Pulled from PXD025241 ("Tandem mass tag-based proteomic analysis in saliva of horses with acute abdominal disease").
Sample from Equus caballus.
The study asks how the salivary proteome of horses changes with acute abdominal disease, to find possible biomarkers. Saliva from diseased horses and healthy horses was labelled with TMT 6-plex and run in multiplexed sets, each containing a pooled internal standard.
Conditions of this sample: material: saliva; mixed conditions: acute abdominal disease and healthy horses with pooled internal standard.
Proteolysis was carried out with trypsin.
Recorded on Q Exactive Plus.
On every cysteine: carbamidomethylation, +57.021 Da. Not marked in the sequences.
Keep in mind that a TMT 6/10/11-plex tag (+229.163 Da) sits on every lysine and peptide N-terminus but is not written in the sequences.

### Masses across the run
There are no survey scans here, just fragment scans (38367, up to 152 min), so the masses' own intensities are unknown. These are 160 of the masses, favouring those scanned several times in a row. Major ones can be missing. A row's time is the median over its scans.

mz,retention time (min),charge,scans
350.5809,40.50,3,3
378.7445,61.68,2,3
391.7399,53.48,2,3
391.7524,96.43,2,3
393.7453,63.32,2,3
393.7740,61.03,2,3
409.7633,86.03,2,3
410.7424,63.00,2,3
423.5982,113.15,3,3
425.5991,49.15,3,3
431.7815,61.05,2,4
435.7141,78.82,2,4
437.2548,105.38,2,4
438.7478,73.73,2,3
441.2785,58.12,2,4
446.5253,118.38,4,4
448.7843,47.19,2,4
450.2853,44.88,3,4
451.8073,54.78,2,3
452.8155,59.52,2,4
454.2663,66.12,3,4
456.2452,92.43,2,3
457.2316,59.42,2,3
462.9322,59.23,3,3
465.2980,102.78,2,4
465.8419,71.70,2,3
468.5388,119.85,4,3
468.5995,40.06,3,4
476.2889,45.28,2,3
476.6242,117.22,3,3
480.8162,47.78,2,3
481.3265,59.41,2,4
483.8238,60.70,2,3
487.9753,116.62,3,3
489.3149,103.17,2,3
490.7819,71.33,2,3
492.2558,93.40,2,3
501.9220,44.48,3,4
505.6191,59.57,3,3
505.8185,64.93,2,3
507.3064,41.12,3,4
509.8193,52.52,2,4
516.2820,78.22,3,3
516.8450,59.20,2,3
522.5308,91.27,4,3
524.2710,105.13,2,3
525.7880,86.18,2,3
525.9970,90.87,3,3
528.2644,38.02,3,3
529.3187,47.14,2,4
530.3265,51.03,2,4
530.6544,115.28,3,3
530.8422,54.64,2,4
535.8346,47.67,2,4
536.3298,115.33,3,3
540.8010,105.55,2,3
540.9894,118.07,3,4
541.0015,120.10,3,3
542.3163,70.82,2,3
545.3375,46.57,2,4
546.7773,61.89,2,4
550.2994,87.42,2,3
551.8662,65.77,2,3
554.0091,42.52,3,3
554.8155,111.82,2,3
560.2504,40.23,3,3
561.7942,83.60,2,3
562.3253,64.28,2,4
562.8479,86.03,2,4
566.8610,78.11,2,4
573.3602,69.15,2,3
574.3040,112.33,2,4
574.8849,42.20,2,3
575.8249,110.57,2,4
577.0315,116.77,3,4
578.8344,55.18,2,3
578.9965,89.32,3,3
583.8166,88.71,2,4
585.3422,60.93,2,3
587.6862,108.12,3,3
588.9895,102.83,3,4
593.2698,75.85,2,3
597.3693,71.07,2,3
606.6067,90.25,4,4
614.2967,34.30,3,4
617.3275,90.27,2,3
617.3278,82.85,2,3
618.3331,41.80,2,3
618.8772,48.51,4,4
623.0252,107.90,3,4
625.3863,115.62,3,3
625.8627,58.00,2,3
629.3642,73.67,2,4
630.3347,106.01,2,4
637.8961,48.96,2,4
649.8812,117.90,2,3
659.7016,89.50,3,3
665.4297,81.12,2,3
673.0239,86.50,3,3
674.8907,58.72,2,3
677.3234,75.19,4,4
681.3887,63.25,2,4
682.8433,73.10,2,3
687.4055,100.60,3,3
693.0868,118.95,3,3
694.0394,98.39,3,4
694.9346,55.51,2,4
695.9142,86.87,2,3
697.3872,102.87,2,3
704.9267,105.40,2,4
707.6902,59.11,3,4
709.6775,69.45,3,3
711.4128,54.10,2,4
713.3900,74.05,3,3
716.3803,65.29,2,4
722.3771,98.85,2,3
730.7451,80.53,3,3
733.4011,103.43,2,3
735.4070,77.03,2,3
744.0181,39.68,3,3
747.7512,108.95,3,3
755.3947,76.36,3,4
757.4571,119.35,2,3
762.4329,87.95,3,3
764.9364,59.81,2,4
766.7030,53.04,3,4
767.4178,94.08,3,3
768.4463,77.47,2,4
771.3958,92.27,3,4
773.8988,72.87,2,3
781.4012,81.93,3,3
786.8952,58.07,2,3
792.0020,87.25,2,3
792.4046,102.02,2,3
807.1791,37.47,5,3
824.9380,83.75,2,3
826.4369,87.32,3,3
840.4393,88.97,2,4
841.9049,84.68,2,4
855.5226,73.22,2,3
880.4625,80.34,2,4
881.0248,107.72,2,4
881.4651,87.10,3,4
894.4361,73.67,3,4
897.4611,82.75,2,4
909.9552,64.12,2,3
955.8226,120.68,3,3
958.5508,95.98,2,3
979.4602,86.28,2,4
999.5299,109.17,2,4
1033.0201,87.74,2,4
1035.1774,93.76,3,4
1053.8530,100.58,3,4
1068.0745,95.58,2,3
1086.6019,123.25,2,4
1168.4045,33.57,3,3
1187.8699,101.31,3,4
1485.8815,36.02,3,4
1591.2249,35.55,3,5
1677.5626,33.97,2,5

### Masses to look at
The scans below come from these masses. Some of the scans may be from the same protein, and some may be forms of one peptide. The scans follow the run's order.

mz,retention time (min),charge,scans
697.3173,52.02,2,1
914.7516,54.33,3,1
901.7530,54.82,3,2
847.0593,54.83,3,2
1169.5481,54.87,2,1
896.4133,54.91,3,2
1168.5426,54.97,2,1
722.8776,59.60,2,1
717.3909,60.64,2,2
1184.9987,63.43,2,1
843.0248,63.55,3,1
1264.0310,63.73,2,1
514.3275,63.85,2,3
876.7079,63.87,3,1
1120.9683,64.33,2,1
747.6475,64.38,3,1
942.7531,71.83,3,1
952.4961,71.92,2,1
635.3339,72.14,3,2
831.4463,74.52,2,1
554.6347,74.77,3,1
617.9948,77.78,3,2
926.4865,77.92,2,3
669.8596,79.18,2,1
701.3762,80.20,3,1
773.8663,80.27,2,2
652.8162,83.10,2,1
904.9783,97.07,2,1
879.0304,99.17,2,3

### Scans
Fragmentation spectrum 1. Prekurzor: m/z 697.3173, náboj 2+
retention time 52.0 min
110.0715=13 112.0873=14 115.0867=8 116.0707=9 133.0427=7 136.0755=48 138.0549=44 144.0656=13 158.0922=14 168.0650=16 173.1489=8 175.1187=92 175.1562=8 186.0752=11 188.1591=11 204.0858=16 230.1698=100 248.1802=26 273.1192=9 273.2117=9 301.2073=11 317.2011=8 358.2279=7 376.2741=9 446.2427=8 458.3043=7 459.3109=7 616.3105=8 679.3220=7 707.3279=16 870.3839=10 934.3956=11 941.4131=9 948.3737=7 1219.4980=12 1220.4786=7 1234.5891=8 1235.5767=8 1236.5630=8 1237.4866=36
Identified fragments: 175.1187 -> y1+, 948.3737 -> y7+, 317.2011 -> b1+, 446.2427 -> b2+, 707.3279 -> b4+, 870.3839 -> b5+, 941.4131 -> b6+, 1219.4980 -> b8+, 158.0922 -> y1-NH3+, 273.1192 -> y2-NH3+, 679.3220 -> a4+, 112.0873 -> imm. R-NH3, 133.0427 -> imm. C(cam), 136.0755 -> imm. Y, 230.1698 -> tag ion
Proposed peptide: SETCYAYDR
Assignment confidence: 0.99

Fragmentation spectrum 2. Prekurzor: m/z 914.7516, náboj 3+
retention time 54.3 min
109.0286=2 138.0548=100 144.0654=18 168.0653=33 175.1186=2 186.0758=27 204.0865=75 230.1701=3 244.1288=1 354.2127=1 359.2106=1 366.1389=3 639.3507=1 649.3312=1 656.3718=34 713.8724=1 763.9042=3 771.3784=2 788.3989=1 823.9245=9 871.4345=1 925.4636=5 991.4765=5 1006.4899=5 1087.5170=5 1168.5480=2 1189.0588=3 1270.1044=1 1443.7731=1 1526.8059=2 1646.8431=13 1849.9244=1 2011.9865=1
Identified fragments: 175.1186 -> y1+, 656.3718 -> y6+, 359.2106 -> b1+, 788.3989 -> b5+, 354.2127 -> y3-NH3+, 639.3507 -> y6-NH3+, 771.3784 -> b5-NH3+, 138.0548 -> HexNAc fragment oxonium, 144.0654 -> HexNAc fragment oxonium, 168.0653 -> HexNAc-2H2O oxonium, 186.0758 -> HexNAc-H2O oxonium, 204.0865 -> HexNAc oxonium, 366.1389 -> HexHexNAc oxonium, 823.9245 -> Y1++, 925.4636 -> Y2++, 1006.4899 -> Y3++, 1087.5170 -> Y4++, 1168.5480 -> Y5++, 1443.7731 -> Y0+, 1646.8431 -> Y1+, 1849.9244 -> Y2+, 2011.9865 -> Y3+, 230.1701 -> tag ion
Proposed peptide: EN(HexNAc4Hex3)ISDPTSPVR
Assignment confidence: 0.90

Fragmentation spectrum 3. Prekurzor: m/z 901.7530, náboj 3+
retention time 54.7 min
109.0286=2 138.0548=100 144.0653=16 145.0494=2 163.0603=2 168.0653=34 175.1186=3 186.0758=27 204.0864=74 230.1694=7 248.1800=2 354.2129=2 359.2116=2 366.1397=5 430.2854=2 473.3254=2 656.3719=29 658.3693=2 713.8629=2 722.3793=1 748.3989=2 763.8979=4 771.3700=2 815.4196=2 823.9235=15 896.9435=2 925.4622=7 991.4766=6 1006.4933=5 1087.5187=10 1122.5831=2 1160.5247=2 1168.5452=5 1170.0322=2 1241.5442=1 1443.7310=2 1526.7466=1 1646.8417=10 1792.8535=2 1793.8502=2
Identified fragments: 175.1186 -> y1+, 656.3719 -> y6+, 359.2116 -> b1+, 354.2129 -> y3-NH3+, 771.3700 -> b5-NH3+, 138.0548 -> HexNAc fragment oxonium, 144.0653 -> HexNAc fragment oxonium, 168.0653 -> HexNAc-2H2O oxonium, 186.0758 -> HexNAc-H2O oxonium, 204.0864 -> HexNAc oxonium, 366.1397 -> HexHexNAc oxonium, 722.3793 -> Y0++, 823.9235 -> Y1++, 925.4622 -> Y2++, 1006.4933 -> Y3++, 1087.5187 -> Y4++, 1168.5452 -> Y5++, 1646.8417 -> Y1+, 230.1694 -> tag ion
Proposed peptide: ENISDPTSPVR plus an N-glycan near 1257 Da; its composition is open, taking the precursor as the M+2 isotope peak
Assignment confidence: 0.90

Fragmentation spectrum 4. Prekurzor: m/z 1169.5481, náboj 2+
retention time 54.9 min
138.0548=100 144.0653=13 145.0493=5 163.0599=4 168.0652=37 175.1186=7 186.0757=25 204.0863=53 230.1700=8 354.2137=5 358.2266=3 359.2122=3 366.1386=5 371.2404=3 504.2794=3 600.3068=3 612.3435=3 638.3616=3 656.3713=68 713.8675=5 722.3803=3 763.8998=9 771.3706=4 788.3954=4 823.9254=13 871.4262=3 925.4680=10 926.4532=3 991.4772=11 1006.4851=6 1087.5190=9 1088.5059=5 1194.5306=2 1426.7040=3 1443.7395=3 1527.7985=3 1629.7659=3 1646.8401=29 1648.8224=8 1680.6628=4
Identified fragments: 175.1186 -> y1+, 371.2404 -> y3+, 656.3713 -> y6+, 359.2122 -> b1+, 788.3954 -> b5+, 354.2137 -> y3-NH3+, 638.3616 -> y6-H2O+, 771.3706 -> b5-NH3+, 138.0548 -> HexNAc fragment oxonium, 144.0653 -> HexNAc fragment oxonium, 168.0652 -> HexNAc-2H2O oxonium, 186.0757 -> HexNAc-H2O oxonium, 204.0863 -> HexNAc oxonium, 366.1386 -> HexHexNAc oxonium, 722.3803 -> Y0++, 823.9254 -> Y1++, 925.4680 -> Y2++, 1006.4851 -> Y3++, 1087.5190 -> Y4++, 1646.8401 -> Y1+, 230.1700 -> tag ion
Proposed peptide: EN(HexNAc2Hex3)ISDPTSPVR selected as M+2
Assignment confidence: 0.90

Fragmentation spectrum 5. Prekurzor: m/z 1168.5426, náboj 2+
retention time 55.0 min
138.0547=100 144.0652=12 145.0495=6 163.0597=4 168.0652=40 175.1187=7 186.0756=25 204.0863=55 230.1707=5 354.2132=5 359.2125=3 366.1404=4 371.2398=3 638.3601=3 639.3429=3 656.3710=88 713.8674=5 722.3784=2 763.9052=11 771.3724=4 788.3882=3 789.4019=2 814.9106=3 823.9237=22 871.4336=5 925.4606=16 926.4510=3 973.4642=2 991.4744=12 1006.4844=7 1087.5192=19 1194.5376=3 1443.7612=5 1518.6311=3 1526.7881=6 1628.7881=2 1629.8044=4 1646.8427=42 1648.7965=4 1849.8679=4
Identified fragments: 175.1187 -> y1+, 371.2398 -> y3+, 656.3710 -> y6+, 359.2125 -> b1+, 354.2132 -> y3-NH3+, 638.3601 -> y6-H2O+, 639.3429 -> y6-NH3+, 771.3724 -> b5-NH3+, 138.0547 -> HexNAc fragment oxonium, 144.0652 -> HexNAc fragment oxonium, 168.0652 -> HexNAc-2H2O oxonium, 186.0756 -> HexNAc-H2O oxonium, 204.0863 -> HexNAc oxonium, 366.1404 -> HexHexNAc oxonium, 722.3784 -> Y0++, 823.9237 -> Y1++, 925.4606 -> Y2++, 1006.4844 -> Y3++, 1087.5192 -> Y4++, 1443.7612 -> Y0+, 1646.8427 -> Y1+, 230.1707 -> tag ion
Proposed peptide: EN(HexNAc2Hex3)ISDPTSPVR
Assignment confidence: 0.90

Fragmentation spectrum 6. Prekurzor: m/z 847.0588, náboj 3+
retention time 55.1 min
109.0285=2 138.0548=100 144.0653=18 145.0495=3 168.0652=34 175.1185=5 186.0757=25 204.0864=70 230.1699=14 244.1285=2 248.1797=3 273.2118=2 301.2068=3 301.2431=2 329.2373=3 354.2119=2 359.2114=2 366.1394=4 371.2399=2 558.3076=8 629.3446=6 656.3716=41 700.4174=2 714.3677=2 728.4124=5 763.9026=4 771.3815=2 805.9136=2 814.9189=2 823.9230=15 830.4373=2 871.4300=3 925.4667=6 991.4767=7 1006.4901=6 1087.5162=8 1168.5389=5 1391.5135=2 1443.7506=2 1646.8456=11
Identified fragments: 175.1185 -> y1+, 371.2399 -> y3+, 656.3716 -> y6+, 359.2114 -> b1+, 354.2119 -> y3-NH3+, 771.3815 -> b5-NH3+, 138.0548 -> HexNAc fragment oxonium, 144.0653 -> HexNAc fragment oxonium, 168.0652 -> HexNAc-2H2O oxonium, 186.0757 -> HexNAc-H2O oxonium, 204.0864 -> HexNAc oxonium, 366.1394 -> HexHexNAc oxonium, 823.9230 -> Y1++, 925.4667 -> Y2++, 1006.4901 -> Y3++, 1087.5162 -> Y4++, 1168.5389 -> Y5++, 1443.7506 -> Y0+, 1646.8456 -> Y1+, 230.1699 -> tag ion
Proposed peptide: EN(HexNAc3Hex3)ISDPTSPVR
Assignment confidence: 0.90

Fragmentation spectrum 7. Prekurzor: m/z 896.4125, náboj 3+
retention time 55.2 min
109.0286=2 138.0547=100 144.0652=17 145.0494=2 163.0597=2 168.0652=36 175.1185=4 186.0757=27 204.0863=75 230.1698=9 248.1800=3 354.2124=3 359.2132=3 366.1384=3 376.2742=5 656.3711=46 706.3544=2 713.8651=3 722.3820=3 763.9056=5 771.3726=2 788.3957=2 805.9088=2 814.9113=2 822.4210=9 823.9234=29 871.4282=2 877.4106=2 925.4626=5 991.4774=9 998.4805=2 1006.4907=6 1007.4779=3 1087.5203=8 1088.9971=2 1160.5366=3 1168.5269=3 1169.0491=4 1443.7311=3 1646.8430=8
Identified fragments: 175.1185 -> y1+, 656.3711 -> y6+, 359.2132 -> b1+, 788.3957 -> b5+, 354.2124 -> y3-NH3+, 771.3726 -> b5-NH3+, 138.0547 -> HexNAc fragment oxonium, 144.0652 -> HexNAc fragment oxonium, 168.0652 -> HexNAc-2H2O oxonium, 186.0757 -> HexNAc-H2O oxonium, 204.0863 -> HexNAc oxonium, 366.1384 -> HexHexNAc oxonium, 722.3820 -> Y0++, 823.9234 -> Y1++, 925.4626 -> Y2++, 998.4805 -> Y2+Fuc++, 1006.4907 -> Y3++, 1087.5203 -> Y4++, 1168.5269 -> Y5++, 1646.8430 -> Y1+, 230.1698 -> tag ion
Proposed peptide: EN(HexNAc3Hex3Fuc1)ISDPTSPVR selected as M+2
Assignment confidence: 0.90

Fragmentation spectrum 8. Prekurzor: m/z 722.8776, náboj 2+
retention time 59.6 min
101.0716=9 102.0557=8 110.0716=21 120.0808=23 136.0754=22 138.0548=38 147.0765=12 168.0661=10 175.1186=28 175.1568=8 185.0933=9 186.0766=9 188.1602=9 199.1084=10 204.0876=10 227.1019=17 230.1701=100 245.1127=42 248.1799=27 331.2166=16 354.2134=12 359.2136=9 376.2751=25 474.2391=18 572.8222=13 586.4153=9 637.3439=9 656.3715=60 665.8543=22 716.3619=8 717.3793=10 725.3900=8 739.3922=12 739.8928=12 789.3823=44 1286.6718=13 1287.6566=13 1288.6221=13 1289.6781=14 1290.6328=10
Identified fragments: 175.1186 -> y1+, 656.3715 -> y6+, 359.2136 -> b1+, 474.2391 -> b2+, 789.3823 -> b5+, 354.2134 -> y3-NH3+, 331.2166 -> a1+, 102.0557 -> imm. E, 230.1701 -> tag ion
Proposed peptide: EN(deam)ISDPTSPVR
Assignment confidence: 0.55
Close rivals: other - 0.45

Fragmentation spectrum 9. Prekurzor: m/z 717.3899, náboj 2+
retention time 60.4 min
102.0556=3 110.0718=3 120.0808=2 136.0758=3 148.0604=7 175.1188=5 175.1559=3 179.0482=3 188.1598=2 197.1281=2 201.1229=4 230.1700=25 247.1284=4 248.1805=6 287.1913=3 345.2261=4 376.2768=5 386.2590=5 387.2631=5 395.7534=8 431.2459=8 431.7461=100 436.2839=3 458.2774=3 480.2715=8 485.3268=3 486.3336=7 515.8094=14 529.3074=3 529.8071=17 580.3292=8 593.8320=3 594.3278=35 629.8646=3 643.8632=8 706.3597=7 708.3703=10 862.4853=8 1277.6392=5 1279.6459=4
Identified fragments: 148.0604 -> y1+, 247.1284 -> y2+, 862.4853 -> b3+, 480.2715 -> b4++, 529.8071 -> b5++, 594.3278 -> b6++, 643.8632 -> b7++, 102.0556 -> imm. E, 230.1700 -> tag ion
Proposed peptide: KCDPVEVE
Assignment confidence: 0.98

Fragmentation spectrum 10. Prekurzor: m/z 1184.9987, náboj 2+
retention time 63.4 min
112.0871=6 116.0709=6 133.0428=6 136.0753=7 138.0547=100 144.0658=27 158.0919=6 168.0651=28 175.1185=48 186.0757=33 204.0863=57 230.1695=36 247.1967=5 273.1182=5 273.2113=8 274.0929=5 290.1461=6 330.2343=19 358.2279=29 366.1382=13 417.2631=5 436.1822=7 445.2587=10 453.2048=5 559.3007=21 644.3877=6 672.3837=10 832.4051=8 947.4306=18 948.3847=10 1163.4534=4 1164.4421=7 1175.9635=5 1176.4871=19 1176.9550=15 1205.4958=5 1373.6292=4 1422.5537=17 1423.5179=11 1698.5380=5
Identified fragments: 175.1185 -> y1+, 290.1461 -> y2+, 453.2048 -> y3+, 948.3847 -> y7+, 1164.4421 -> y9+, 1422.5537 -> y11+, 358.2279 -> b1+, 445.2587 -> b2+, 559.3007 -> b3+, 672.3837 -> b4+, 832.4051 -> b5+, 947.4306 -> b6+, 158.0919 -> y1-NH3+, 273.1182 -> y2-NH3+, 436.1822 -> y3-NH3+, 330.2343 -> a1+, 417.2631 -> a2+, 644.3877 -> a4+, 1175.9635 -> precursor-H2O++, 1176.4871 -> precursor-NH3++, 112.0871 -> imm. R-NH3, 133.0428 -> imm. C(cam), 136.0753 -> imm. Y, 230.1695 -> tag ion
Proposed peptide: QSNICDEESETCYAYDR
Assignment confidence: 0.99

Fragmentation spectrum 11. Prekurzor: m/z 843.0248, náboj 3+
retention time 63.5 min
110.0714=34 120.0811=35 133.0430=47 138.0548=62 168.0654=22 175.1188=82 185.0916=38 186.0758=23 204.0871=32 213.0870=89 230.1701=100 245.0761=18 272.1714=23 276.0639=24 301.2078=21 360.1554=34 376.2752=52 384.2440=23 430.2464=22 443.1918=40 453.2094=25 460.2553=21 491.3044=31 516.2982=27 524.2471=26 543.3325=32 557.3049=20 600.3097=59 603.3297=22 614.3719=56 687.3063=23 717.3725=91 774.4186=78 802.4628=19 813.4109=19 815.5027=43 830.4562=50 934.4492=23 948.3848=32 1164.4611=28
Compared with scan 10, this peptide measures about 158.07 Da heavier. Recurring here: scan 10's y1+, y3+, y7+ and y9+. Shifted by that mass: that scan's b1+ to 516.2982 (b3+ here), b2+ to 603.3297 (b4+ here), b3+ to 717.3725 (b5+ here), b4+ to 830.4562 (b6+ here).
Identified fragments: 175.1188 -> y1+, 453.2094 -> y3+, 524.2471 -> y4+, 687.3063 -> y5+, 948.3848 -> y7+, 1164.4611 -> y9+, 301.2078 -> b1+, 516.2982 -> b3+, 603.3297 -> b4+, 717.3725 -> b5+, 830.4562 -> b6+, 802.4628 -> a6+, 133.0430 -> imm. C(cam), 230.1701 -> tag ion
Proposed peptide: ASQSNICDEESETCYAYDR
Assignment confidence: 0.99

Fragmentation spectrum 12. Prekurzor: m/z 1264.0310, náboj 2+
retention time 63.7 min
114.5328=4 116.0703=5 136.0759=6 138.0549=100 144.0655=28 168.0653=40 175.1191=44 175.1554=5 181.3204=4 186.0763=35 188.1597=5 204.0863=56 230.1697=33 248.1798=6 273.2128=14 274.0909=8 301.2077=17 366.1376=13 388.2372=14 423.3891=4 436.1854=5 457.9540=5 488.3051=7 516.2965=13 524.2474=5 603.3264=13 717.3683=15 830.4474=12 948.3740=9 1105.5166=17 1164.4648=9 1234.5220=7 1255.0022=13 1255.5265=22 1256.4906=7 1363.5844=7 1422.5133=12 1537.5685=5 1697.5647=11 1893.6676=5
The same neutral mass as scan 11, at another charge and at about the same time. Recurring here: that scan's b3+, b4+, b5+, b6+, y1+, y4+, y7+ and y9+.
Identified fragments: 175.1191 -> y1+, 524.2474 -> y4+, 948.3740 -> y7+, 1164.4648 -> y9+, 1537.5685 -> y12+, 301.2077 -> b1+, 388.2372 -> b2+, 516.2965 -> b3+, 603.3264 -> b4+, 717.3683 -> b5+, 830.4474 -> b6+, 1105.5166 -> b8+, 1363.5844 -> b10+, 436.1854 -> y3-NH3+, 273.2128 -> a1+, 488.3051 -> a3+, 1255.0022 -> precursor-H2O++, 1255.5265 -> precursor-NH3++, 136.0759 -> imm. Y, 230.1697 -> tag ion
Proposed peptide: ASQSNICDEESETCYAYDR
Assignment confidence: 0.99

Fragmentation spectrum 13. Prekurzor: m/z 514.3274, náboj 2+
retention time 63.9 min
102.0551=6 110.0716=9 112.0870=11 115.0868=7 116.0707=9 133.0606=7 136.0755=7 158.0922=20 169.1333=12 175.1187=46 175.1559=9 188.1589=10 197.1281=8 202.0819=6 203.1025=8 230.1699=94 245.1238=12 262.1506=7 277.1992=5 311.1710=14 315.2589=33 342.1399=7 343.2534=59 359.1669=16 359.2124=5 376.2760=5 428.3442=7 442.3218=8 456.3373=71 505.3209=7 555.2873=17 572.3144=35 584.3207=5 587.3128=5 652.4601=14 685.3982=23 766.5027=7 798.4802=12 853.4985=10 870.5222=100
Identified fragments: 175.1187 -> y1+, 262.1506 -> y2+, 572.3144 -> y5+, 685.3982 -> y6+, 343.2534 -> b1+, 456.3373 -> b2+, 652.4601 -> b4+, 766.5027 -> b5+, 158.0922 -> y1-NH3+, 245.1238 -> y2-NH3+, 359.1669 -> y3-NH3+, 555.2873 -> y5-NH3+, 315.2589 -> a1+, 428.3442 -> a2+, 505.3209 -> precursor-H2O++, 169.1333 -> internal PV-CO, 197.1281 -> internal PV, 202.0819 -> internal NS, 311.1710 -> internal PVN, 112.0870 -> imm. R-NH3, 230.1699 -> tag ion
Proposed peptide: IIPVNSR
Assignment confidence: 0.98

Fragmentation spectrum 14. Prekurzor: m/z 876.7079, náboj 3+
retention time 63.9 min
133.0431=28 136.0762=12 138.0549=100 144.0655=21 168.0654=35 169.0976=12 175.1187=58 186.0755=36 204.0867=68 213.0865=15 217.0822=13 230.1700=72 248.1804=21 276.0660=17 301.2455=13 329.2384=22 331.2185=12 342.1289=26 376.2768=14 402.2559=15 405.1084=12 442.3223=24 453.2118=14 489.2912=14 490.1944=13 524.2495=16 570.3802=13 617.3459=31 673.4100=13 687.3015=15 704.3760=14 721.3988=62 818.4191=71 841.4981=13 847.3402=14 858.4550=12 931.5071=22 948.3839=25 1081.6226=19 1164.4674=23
Relative to scan 11, the neutral mass is about 101.05 Da heavier. The peaks in common include scan 11's y1+, y3+, y4+, y5+, y7+ and y9+. Moved by the same mass: scan 11's b1+ to 402.2559 (b2+ here), b3+ to 617.3459 (b4+ here), b4+ to 704.3760 (b5+ here), b5+ to 818.4191 (b6+ here), b6+ to 931.5071 (b7+ here).
Identified fragments: 175.1187 -> y1+, 453.2118 -> y3+, 524.2495 -> y4+, 687.3015 -> y5+, 847.3402 -> y6+, 948.3839 -> y7+, 1164.4674 -> y9+, 331.2185 -> b1+, 402.2559 -> b2+, 489.2912 -> b3+, 617.3459 -> b4+, 704.3760 -> b5+, 818.4191 -> b6+, 931.5071 -> b7+, 405.1084 -> internal CDE, 133.0431 -> imm. C(cam), 136.0762 -> imm. Y, 230.1700 -> tag ion
Proposed peptide: TASQSNICDEESETCYAYDR
Assignment confidence: 0.99

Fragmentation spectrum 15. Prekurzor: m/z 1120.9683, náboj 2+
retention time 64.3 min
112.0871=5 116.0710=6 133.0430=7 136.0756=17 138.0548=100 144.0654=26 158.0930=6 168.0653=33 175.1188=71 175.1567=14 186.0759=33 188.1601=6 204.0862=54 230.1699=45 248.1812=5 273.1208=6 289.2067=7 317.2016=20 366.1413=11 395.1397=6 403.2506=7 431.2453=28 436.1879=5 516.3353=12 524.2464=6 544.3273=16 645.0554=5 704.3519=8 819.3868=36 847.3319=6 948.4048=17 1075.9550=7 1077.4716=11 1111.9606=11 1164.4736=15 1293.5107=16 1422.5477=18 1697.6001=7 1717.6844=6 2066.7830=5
Against scan 10, this peptide measures about 128.06 Da lighter. Recurring here: scan 10's y1+ and y11+. Shifted by that mass: scan 10's b2+ to 317.2016 (b1+ here), b3+ to 431.2453 (b2+ here), b4+ to 544.3273 (b3+ here), b5+ to 704.3519 (b4+ here), b6+ to 819.3868 (b5+ here).
Identified fragments: 175.1188 -> y1+, 524.2464 -> y4+, 847.3319 -> y6+, 1164.4736 -> y9+, 1293.5107 -> y10+, 1422.5477 -> y11+, 1697.6001 -> y13+, 317.2016 -> b1+, 431.2453 -> b2+, 544.3273 -> b3+, 704.3519 -> b4+, 819.3868 -> b5+, 1077.4716 -> b7+, 1717.6844 -> b12+, 158.0930 -> y1-NH3+, 273.1208 -> y2-NH3+, 436.1879 -> y3-NH3+, 289.2067 -> a1+, 403.2506 -> a2+, 516.3353 -> a3+, 1111.9606 -> precursor-H2O++, 395.1397 -> internal CYA, 112.0871 -> imm. R-NH3, 133.0430 -> imm. C(cam), 136.0756 -> imm. Y, 230.1699 -> tag ion
Proposed peptide: SNICDEESETCYAYDR
Assignment confidence: 0.99

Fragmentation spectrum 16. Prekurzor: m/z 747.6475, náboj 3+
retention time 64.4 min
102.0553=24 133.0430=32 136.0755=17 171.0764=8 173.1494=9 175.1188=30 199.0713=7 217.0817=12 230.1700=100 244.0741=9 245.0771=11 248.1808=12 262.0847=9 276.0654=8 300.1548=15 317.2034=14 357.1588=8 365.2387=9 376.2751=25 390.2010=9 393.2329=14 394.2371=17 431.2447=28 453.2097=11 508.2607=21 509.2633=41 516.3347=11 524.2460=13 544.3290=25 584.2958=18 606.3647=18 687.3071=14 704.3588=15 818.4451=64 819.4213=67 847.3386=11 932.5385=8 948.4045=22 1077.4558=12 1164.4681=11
Same neutral mass as scan 15, at another charge and at about the same time. The peaks in common include scan 15's b1+, b2+, b3+, b4+, y1+, y4+, y6+ and y9+.
Identified fragments: 175.1188 -> y1+, 453.2097 -> y3+, 524.2460 -> y4+, 687.3071 -> y5+, 847.3386 -> y6+, 1164.4681 -> y9+, 317.2034 -> b1+, 431.2447 -> b2+, 544.3290 -> b3+, 704.3588 -> b4+, 516.3347 -> a3+, 102.0553 -> imm. E, 133.0430 -> imm. C(cam), 136.0755 -> imm. Y, 230.1700 -> tag ion
Proposed peptide: SNICDEESETCYAYDR
Assignment confidence: 0.99

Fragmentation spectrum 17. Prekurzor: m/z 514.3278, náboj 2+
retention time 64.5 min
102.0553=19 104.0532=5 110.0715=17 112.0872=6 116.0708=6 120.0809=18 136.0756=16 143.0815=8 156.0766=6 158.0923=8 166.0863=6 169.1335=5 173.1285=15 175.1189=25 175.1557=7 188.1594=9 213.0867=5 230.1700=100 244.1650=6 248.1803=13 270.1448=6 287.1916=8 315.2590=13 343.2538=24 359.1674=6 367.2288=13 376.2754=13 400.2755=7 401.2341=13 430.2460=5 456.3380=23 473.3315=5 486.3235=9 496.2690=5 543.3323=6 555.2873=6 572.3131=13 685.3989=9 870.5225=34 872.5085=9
The same precursor as scan 13. Shared peaks include that scan's b1+, b2+, y1+, y5+ and y6+.
Identified fragments: 175.1189 -> y1+, 572.3131 -> y5+, 685.3989 -> y6+, 343.2538 -> b1+, 456.3380 -> b2+, 158.0923 -> y1-NH3+, 359.1674 -> y3-NH3+, 555.2873 -> y5-NH3+, 315.2590 -> a1+, 112.0872 -> imm. R-NH3, 230.1700 -> tag ion
Proposed peptide: IIPVNSR
Assignment confidence: 0.90

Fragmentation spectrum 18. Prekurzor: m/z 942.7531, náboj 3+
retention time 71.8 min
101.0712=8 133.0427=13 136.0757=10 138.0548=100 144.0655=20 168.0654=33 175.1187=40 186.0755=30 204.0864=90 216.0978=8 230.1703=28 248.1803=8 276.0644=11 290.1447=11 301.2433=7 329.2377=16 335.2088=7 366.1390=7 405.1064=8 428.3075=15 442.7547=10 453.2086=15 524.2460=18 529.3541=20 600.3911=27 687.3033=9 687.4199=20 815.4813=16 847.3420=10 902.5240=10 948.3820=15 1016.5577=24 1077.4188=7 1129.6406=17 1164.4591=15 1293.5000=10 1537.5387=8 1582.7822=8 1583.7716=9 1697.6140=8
Compared with scan 14, the neutral mass is about 198.14 Da heavier. Recurring here: scan 14's y1+, y3+, y4+, y5+, y6+, y7+ and y9+. Shifted by that mass: scan 14's b1+ to 529.3541 (b3+ here), b2+ to 600.3911 (b4+ here), b3+ to 687.4199 (b5+ here), b4+ to 815.4813 (b6+ here), b5+ to 902.5240 (b7+ here).
Identified fragments: 175.1187 -> y1+, 290.1447 -> y2+, 453.2086 -> y3+, 524.2460 -> y4+, 687.3033 -> y5+, 847.3420 -> y6+, 948.3820 -> y7+, 1077.4188 -> y8+, 1164.4591 -> y9+, 1293.5000 -> y10+, 1697.6140 -> y13+, 329.2377 -> b1+, 428.3075 -> b2+, 529.3541 -> b3+, 600.3911 -> b4+, 687.4199 -> b5+, 815.4813 -> b6+, 902.5240 -> b7+, 1016.5577 -> b8+, 1129.6406 -> b9+, 301.2433 -> a1+, 216.0978 -> internal SQ, 276.0644 -> internal CD, 405.1064 -> internal CDE, 101.0712 -> imm. Q, 133.0427 -> imm. C(cam), 136.0757 -> imm. Y, 230.1703 -> tag ion
Proposed peptide: VVTASQSNICDEESETCYAYDR
Assignment confidence: 0.99

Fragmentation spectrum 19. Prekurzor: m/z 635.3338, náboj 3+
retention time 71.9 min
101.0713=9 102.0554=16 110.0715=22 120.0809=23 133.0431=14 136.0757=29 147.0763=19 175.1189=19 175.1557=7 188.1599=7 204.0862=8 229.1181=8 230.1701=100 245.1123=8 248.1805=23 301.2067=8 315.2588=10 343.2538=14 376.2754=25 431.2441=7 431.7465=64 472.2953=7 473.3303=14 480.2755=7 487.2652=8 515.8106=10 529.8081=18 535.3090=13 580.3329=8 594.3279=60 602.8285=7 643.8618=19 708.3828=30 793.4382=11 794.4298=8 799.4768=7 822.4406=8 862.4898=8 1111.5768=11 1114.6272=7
Relative to scan 9, the neutral mass is about 470.21 Da heavier. Shared peaks include that scan's b3+, b4++, b5++, b6++ and b7++.
Identified fragments: 147.0763 -> y1+, 862.4898 -> b3+, 431.7465 -> b3++, 480.2755 -> b4++, 529.8081 -> b5++, 594.3279 -> b6++, 643.8618 -> b7++, 708.3828 -> b8++, 822.4406 -> b10++, 101.0713 -> imm. Q, 102.0554 -> imm. E, 133.0431 -> imm. C(cam), 230.1701 -> tag ion
Proposed peptide: KCDPVEVELDNQ
Assignment confidence: 0.99

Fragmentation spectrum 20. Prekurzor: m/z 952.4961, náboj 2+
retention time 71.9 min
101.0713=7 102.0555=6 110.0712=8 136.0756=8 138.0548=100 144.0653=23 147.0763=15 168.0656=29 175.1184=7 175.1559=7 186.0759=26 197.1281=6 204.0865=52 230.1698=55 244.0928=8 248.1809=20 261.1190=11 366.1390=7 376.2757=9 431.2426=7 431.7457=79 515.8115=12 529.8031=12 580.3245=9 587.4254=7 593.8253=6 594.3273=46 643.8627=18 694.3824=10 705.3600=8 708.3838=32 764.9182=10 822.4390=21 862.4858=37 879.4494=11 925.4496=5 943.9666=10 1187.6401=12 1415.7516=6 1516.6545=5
The same neutral mass as scan 19, in a different charge state and at about the same time. Shared peaks include that scan's b3+, b6++, b7++, b8++, b10++ and y1+.
Identified fragments: 147.0763 -> y1+, 261.1190 -> y2+, 587.4254 -> b1+, 862.4858 -> b3+, 1187.6401 -> b6+, 594.3273 -> b6++, 643.8627 -> b7++, 1415.7516 -> b8+, 708.3838 -> b8++, 764.9182 -> b9++, 822.4390 -> b10++, 879.4494 -> b11++, 244.0928 -> y2-NH3+, 101.0713 -> imm. Q, 102.0555 -> imm. E, 230.1698 -> tag ion
Proposed peptide: KCDPVEVELDNQ
Assignment confidence: 0.99

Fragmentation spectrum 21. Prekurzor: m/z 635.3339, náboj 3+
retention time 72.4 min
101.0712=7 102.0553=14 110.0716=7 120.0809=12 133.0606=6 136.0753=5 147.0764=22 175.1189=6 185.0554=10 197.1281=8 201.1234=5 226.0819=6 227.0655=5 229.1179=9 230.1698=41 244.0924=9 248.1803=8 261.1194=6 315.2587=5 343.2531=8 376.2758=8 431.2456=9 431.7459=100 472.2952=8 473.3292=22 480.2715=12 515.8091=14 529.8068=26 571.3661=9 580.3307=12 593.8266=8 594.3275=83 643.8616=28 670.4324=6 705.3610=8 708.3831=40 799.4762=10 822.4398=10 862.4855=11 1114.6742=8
Same precursor as scan 19. Recurring here: that scan's b3++, b4++, b5++, b6++, b7++, b8++, b10++ and y1+.
Identified fragments: 147.0764 -> y1+, 261.1194 -> y2+, 862.4855 -> b3+, 431.7459 -> b3++, 480.2715 -> b4++, 529.8068 -> b5++, 594.3275 -> b6++, 643.8616 -> b7++, 708.3831 -> b8++, 822.4398 -> b10++, 244.0924 -> y2-NH3+, 197.1281 -> internal PV, 201.1234 -> internal VE-CO, 229.1179 -> internal VE, 101.0712 -> imm. Q, 102.0553 -> imm. E, 230.1698 -> tag ion
Proposed peptide: KCDPVEVELDNQ
Assignment confidence: 0.99

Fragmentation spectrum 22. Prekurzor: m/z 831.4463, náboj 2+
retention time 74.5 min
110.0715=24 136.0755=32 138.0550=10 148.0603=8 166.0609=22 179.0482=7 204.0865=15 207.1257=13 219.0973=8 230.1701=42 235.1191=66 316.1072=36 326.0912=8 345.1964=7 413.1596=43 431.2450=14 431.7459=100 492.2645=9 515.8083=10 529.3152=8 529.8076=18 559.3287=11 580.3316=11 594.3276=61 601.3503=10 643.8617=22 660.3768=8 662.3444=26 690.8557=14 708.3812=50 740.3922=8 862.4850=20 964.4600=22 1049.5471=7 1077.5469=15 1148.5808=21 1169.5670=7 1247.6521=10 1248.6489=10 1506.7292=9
Against scan 9, this peptide measures about 228.11 Da heavier. Shared peaks include scan 9's b3+, b5++, b6++ and b7++.
Identified fragments: 862.4850 -> b3+, 529.8076 -> b5++, 594.3276 -> b6++, 643.8617 -> b7++, 708.3812 -> b8++, 230.1701 -> tag ion
Proposed peptide: KCDPVEVELD
Assignment confidence: 0.98

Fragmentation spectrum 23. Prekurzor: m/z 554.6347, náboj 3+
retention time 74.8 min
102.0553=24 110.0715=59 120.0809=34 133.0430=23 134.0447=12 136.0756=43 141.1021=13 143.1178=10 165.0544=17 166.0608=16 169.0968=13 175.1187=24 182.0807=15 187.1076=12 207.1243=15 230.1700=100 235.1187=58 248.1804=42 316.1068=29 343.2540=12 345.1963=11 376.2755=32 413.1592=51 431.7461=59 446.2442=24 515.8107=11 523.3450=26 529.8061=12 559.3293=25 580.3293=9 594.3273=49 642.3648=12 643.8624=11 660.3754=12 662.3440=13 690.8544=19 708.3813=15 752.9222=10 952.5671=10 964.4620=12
The same neutral mass as scan 22, in a different charge state and at about the same time. Shared peaks include that scan's b5++, b6++, b7++ and b8++.
Identified fragments: 134.0447 -> y1+, 431.7461 -> b3++, 529.8061 -> b5++, 594.3273 -> b6++, 643.8624 -> b7++, 708.3813 -> b8++, 102.0553 -> imm. E, 133.0430 -> imm. C(cam), 230.1700 -> tag ion
Proposed peptide: KCDPVEVELD
Assignment confidence: 0.99

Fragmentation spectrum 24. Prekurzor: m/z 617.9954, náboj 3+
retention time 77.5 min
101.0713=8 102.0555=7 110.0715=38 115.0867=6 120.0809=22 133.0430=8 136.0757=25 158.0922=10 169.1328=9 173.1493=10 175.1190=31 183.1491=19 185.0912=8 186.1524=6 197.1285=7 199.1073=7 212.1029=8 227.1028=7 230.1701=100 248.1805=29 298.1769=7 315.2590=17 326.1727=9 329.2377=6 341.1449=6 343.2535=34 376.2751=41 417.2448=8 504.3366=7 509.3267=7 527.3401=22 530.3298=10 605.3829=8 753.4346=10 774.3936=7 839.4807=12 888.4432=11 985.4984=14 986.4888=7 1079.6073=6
Identified fragments: 175.1190 -> y1+, 417.2448 -> y3+, 530.3298 -> y4+, 774.3936 -> y6+, 888.4432 -> y7+, 985.4984 -> y8+, 343.2535 -> b1+, 527.3401 -> b3+, 753.4346 -> b5+, 158.0922 -> y1-NH3+, 509.3267 -> b3-H2O+, 315.2590 -> a1+, 341.1449 -> internal PEN, 102.0555 -> imm. E, 230.1701 -> tag ion
Proposed peptide: IPSPENPNEDILER
Assignment confidence: 0.99

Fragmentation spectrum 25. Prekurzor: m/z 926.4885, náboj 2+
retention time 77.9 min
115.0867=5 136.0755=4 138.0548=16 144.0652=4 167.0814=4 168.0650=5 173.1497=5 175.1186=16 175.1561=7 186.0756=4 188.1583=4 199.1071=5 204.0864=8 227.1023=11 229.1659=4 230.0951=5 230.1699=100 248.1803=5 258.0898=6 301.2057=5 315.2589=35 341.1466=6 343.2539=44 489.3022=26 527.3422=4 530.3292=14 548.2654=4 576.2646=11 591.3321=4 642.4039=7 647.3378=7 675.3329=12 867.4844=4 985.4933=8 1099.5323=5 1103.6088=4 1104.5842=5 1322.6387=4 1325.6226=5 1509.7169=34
Same neutral mass as scan 24, in a different charge state and at about the same time. Recurring here: scan 24's b1+, b3+, y1+, y4+ and y8+.
Identified fragments: 175.1186 -> y1+, 530.3292 -> y4+, 985.4933 -> y8+, 1099.5323 -> y9+, 1325.6226 -> y11+, 1509.7169 -> y13+, 343.2539 -> b1+, 527.3422 -> b3+, 867.4844 -> b6+, 1322.6387 -> b10+, 315.2589 -> a1+, 341.1466 -> internal PEN, 230.1699 -> tag ion
Proposed peptide: IPSPENPNEDILER
Assignment confidence: 0.80
Close rivals: other - 0.20

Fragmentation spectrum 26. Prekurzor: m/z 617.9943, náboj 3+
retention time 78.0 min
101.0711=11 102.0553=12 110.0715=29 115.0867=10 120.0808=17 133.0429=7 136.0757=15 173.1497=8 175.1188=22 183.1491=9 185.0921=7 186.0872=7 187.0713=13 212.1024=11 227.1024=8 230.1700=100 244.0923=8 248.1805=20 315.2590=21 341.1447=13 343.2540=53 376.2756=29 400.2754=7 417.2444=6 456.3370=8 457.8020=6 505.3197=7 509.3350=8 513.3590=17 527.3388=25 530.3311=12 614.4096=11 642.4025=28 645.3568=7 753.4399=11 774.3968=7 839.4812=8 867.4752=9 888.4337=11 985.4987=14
Same precursor as scan 24. Recurring here: scan 24's b3+, b5+, y1+, y3+, y4+, y6+, y7+ and y8+.
Identified fragments: 175.1188 -> y1+, 417.2444 -> y3+, 530.3311 -> y4+, 645.3568 -> y5+, 774.3968 -> y6+, 888.4337 -> y7+, 985.4987 -> y8+, 343.2540 -> b1+, 527.3388 -> b3+, 753.4399 -> b5+, 867.4752 -> b6+, 509.3350 -> b3-H2O+, 315.2590 -> a1+, 839.4812 -> a6+, 341.1447 -> internal PEN, 102.0553 -> imm. E, 230.1700 -> tag ion
Proposed peptide: IPSPENPNEDILER
Assignment confidence: 0.99

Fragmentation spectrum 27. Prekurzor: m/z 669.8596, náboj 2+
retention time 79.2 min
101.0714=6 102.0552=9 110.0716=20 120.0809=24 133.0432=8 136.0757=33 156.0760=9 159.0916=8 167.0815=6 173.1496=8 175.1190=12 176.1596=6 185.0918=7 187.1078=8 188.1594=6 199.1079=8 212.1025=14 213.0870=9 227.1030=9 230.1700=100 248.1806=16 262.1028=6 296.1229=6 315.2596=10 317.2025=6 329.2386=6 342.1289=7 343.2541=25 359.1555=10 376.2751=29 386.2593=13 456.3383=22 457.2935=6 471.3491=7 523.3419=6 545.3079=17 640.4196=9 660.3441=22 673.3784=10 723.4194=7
Identified fragments: 262.1028 -> y2+, 359.1555 -> y3+, 343.2541 -> b1+, 456.3383 -> b2+, 640.4196 -> b4+, 342.1289 -> y3-NH3+, 315.2596 -> a1+, 102.0552 -> imm. E, 230.1700 -> tag ion
Proposed peptide: IIPSPENPNE
Assignment confidence: 0.99

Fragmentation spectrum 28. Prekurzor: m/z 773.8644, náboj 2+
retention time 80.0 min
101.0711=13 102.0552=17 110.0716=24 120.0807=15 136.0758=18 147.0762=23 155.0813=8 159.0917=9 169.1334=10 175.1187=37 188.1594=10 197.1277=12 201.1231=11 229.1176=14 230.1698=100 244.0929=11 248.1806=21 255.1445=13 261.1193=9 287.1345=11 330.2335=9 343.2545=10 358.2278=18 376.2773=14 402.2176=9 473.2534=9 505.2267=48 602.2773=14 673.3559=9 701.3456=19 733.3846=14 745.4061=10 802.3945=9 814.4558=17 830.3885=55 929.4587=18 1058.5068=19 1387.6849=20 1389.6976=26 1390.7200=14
Against scan 20, the neutral mass is about 357.26 Da lighter. Shared peaks include that scan's y1+ and y2+. Shifted by that mass: that scan's b3+ to 505.2267 (b2+ here), b6+ to 830.3885 (b5+ here), b8+ to 1058.5068 (b7+ here).
Identified fragments: 147.0762 -> y1+, 261.1193 -> y2+, 505.2267 -> b2+, 602.2773 -> b3+, 701.3456 -> b4+, 830.3885 -> b5+, 929.4587 -> b6+, 1058.5068 -> b7+, 244.0929 -> y2-NH3+, 673.3559 -> a4+, 802.3945 -> a5+, 101.0711 -> imm. Q, 102.0552 -> imm. E, 230.1698 -> tag ion
Proposed peptide: CDPVEVELDNQ
Assignment confidence: 0.99

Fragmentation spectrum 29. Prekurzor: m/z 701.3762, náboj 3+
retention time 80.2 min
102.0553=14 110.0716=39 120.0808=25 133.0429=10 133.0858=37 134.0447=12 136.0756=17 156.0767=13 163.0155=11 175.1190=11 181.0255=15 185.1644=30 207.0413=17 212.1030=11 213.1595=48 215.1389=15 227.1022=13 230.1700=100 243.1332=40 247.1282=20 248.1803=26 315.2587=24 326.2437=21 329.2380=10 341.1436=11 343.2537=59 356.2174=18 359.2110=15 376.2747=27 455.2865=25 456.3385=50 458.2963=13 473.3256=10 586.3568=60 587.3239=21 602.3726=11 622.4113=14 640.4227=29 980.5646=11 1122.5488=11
Against scan 27, this peptide measures about 763.40 Da heavier. The peaks in common include that scan's b1+, b2+ and b4+. Moved by the same mass: scan 27's y3+ to 1122.5488 (y9+ here).
Identified fragments: 156.0767 -> y1+, 1122.5488 -> y9+, 343.2537 -> b1+, 456.3385 -> b2+, 640.4227 -> b4+, 980.5646 -> b7+, 622.4113 -> b4-H2O+, 315.2587 -> a1+, 341.1436 -> internal PEN, 356.2174 -> internal ILE, 102.0553 -> imm. E, 110.0716 -> imm. H, 230.1700 -> tag ion
Proposed peptide: IIPSPENPNEDILERH
Assignment confidence: 0.80
Close rivals: other - 0.20

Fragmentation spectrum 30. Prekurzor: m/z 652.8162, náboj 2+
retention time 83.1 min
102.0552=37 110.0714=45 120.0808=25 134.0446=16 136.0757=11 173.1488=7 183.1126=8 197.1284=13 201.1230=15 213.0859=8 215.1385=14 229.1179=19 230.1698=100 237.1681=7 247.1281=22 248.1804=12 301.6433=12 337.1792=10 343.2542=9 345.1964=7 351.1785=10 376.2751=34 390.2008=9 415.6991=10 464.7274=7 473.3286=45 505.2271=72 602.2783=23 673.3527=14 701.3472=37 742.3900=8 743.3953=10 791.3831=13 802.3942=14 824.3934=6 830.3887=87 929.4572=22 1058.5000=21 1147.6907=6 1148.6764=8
Relative to scan 28, this peptide measures about 242.10 Da lighter. The peaks in common include scan 28's b2+, b3+, b4+, b5+, b6+ and b7+.
Identified fragments: 134.0446 -> y1+, 247.1281 -> y2+, 390.2008 -> b1+, 505.2271 -> b2+, 602.2783 -> b3+, 701.3472 -> b4+, 830.3887 -> b5+, 929.4572 -> b6+, 1058.5000 -> b7+, 229.1179 -> y2-H2O+, 673.3527 -> a4+, 802.3942 -> a5+, 102.0552 -> imm. E, 230.1698 -> tag ion
Proposed peptide: CDPVEVELD
Assignment confidence: 0.99

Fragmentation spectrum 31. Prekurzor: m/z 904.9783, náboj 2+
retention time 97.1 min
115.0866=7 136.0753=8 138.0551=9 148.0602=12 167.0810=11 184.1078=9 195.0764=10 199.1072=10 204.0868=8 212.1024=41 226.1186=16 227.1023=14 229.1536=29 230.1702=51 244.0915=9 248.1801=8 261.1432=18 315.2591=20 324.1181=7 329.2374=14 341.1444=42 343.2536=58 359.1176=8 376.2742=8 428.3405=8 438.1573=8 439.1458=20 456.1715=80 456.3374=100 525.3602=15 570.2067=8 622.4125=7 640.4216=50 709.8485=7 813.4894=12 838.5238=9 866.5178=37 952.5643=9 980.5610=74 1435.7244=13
Against scan 27, this peptide measures about 470.24 Da heavier. The peaks in common include that scan's b1+, b2+ and b4+.
Identified fragments: 148.0602 -> y1+, 261.1432 -> y2+, 343.2536 -> b1+, 456.3374 -> b2+, 640.4216 -> b4+, 866.5178 -> b6+, 980.5610 -> b7+, 1435.7244 -> b11+, 622.4125 -> b4-H2O+, 315.2591 -> a1+, 428.3405 -> a2+, 838.5238 -> a6+, 952.5643 -> a7+, 184.1078 -> internal NP-CO, 199.1072 -> internal PE-CO, 212.1024 -> internal NP, 227.1023 -> internal PE, 244.0915 -> internal EN, 341.1444 -> internal PEN, 359.1176 -> internal NED, 456.1715 -> internal PNED, 230.1702 -> tag ion
Proposed peptide: IIPSPENPNEDILE
Assignment confidence: 0.99

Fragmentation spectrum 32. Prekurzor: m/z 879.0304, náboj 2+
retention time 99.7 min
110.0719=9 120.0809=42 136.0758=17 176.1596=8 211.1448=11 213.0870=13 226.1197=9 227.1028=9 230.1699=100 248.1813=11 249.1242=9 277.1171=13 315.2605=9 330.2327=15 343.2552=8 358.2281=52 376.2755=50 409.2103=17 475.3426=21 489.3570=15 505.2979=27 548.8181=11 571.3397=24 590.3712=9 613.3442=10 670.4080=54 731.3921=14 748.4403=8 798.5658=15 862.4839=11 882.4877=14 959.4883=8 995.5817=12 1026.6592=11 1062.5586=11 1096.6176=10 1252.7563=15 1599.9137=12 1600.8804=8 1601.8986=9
Identified fragments: 376.2755 -> y1+, 475.3426 -> y2+, 748.4403 -> y5+, 1252.7563 -> y7+, 358.2281 -> b1+, 505.2979 -> b2+, 330.2327 -> a1+, 120.0809 -> imm. F, 230.1699 -> tag ion
Proposed peptide: QFFKSGEVK
Assignment confidence: 0.99

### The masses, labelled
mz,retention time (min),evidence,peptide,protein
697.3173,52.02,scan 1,SETCYAYDR,Joining chain of multimeric IgA and IgM (A0A9L0RV55)
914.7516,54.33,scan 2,EN(HexNAc4Hex3)ISDPTSPVR,Joining chain of multimeric IgA and IgM (A0A9L0RV55)
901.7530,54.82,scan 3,"ENISDPTSPVR with an N-glycan of about 1257 Da, composition not settled, taking the precursor as the M+2 isotope peak",Joining chain of multimeric IgA and IgM (A0A9L0RV55)
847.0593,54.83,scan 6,EN(HexNAc3Hex3)ISDPTSPVR,Joining chain of multimeric IgA and IgM (A0A9L0RV55)
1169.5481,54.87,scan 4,EN(HexNAc2Hex3)ISDPTSPVR selected as M+2,Joining chain of multimeric IgA and IgM (A0A9L0RV55)
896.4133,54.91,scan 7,EN(HexNAc3Hex3Fuc1)ISDPTSPVR selected as M+2,Joining chain of multimeric IgA and IgM (A0A9L0RV55)
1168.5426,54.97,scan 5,EN(HexNAc2Hex3)ISDPTSPVR,Joining chain of multimeric IgA and IgM (A0A9L0RV55)
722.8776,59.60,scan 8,EN(deam)ISDPTSPVR (uncertain),"Joining chain of multimeric IgA and IgM (A0A9L0RV55), if the peptide is right"
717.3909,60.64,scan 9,KCDPVEVE,Joining chain of multimeric IgA and IgM (A0A9L0RV55)
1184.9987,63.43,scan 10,QSNICDEESETCYAYDR,Joining chain of multimeric IgA and IgM (A0A9L0RV55)
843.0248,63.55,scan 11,ASQSNICDEESETCYAYDR,Joining chain of multimeric IgA and IgM (A0A9L0RV55)
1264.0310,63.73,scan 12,ASQSNICDEESETCYAYDR,Joining chain of multimeric IgA and IgM (A0A9L0RV55)
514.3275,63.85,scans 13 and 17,IIPVNSR,Joining chain of multimeric IgA and IgM (A0A9L0RV55)
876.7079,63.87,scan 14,TASQSNICDEESETCYAYDR,Joining chain of multimeric IgA and IgM (A0A9L0RV55)
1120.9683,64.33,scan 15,SNICDEESETCYAYDR,Joining chain of multimeric IgA and IgM (A0A9L0RV55)
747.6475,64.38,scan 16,SNICDEESETCYAYDR,Joining chain of multimeric IgA and IgM (A0A9L0RV55)
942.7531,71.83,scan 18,VVTASQSNICDEESETCYAYDR,Joining chain of multimeric IgA and IgM (A0A9L0RV55)
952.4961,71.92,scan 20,KCDPVEVELDNQ,Joining chain of multimeric IgA and IgM (A0A9L0RV55)
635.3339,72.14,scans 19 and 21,KCDPVEVELDNQ,Joining chain of multimeric IgA and IgM (A0A9L0RV55)
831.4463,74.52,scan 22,KCDPVEVELD,Joining chain of multimeric IgA and IgM (A0A9L0RV55)
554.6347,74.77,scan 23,KCDPVEVELD,Joining chain of multimeric IgA and IgM (A0A9L0RV55)
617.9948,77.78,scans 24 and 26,IPSPENPNEDILER,Joining chain of multimeric IgA and IgM (A0A9L0RV55)
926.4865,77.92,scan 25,IPSPENPNEDILER (uncertain),"Joining chain of multimeric IgA and IgM (A0A9L0RV55), if the peptide is right"
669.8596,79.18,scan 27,IIPSPENPNE,Joining chain of multimeric IgA and IgM (A0A9L0RV55)
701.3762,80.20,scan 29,IIPSPENPNEDILERH (uncertain),"Joining chain of multimeric IgA and IgM (A0A9L0RV55), if the peptide is right"
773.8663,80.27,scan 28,CDPVEVELDNQ,Joining chain of multimeric IgA and IgM (A0A9L0RV55)
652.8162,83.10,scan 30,CDPVEVELD,Joining chain of multimeric IgA and IgM (A0A9L0RV55)
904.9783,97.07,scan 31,IIPSPENPNEDILE,Joining chain of multimeric IgA and IgM (A0A9L0RV55)
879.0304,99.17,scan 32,QFFKSGEVK,Joining chain of multimeric IgA and IgM (A0A9L0RV55)

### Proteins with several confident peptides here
- Scans 1, 2, 3, 4, 5, 6, 7, 9, 10, 11, 12, 13, 14, 15, 16, 17, 18, 19, 20, 21, 22, 23, 24, 26, 27, 28, 30, 31 and 32: 17 peptides of Joining chain of multimeric IgA and IgM (A0A9L0RV55). These scans cover residues 185-193, 238-252, 257-274 and 287-320 of its 351 residues. Scans 8, 25 and 29 may belong here too.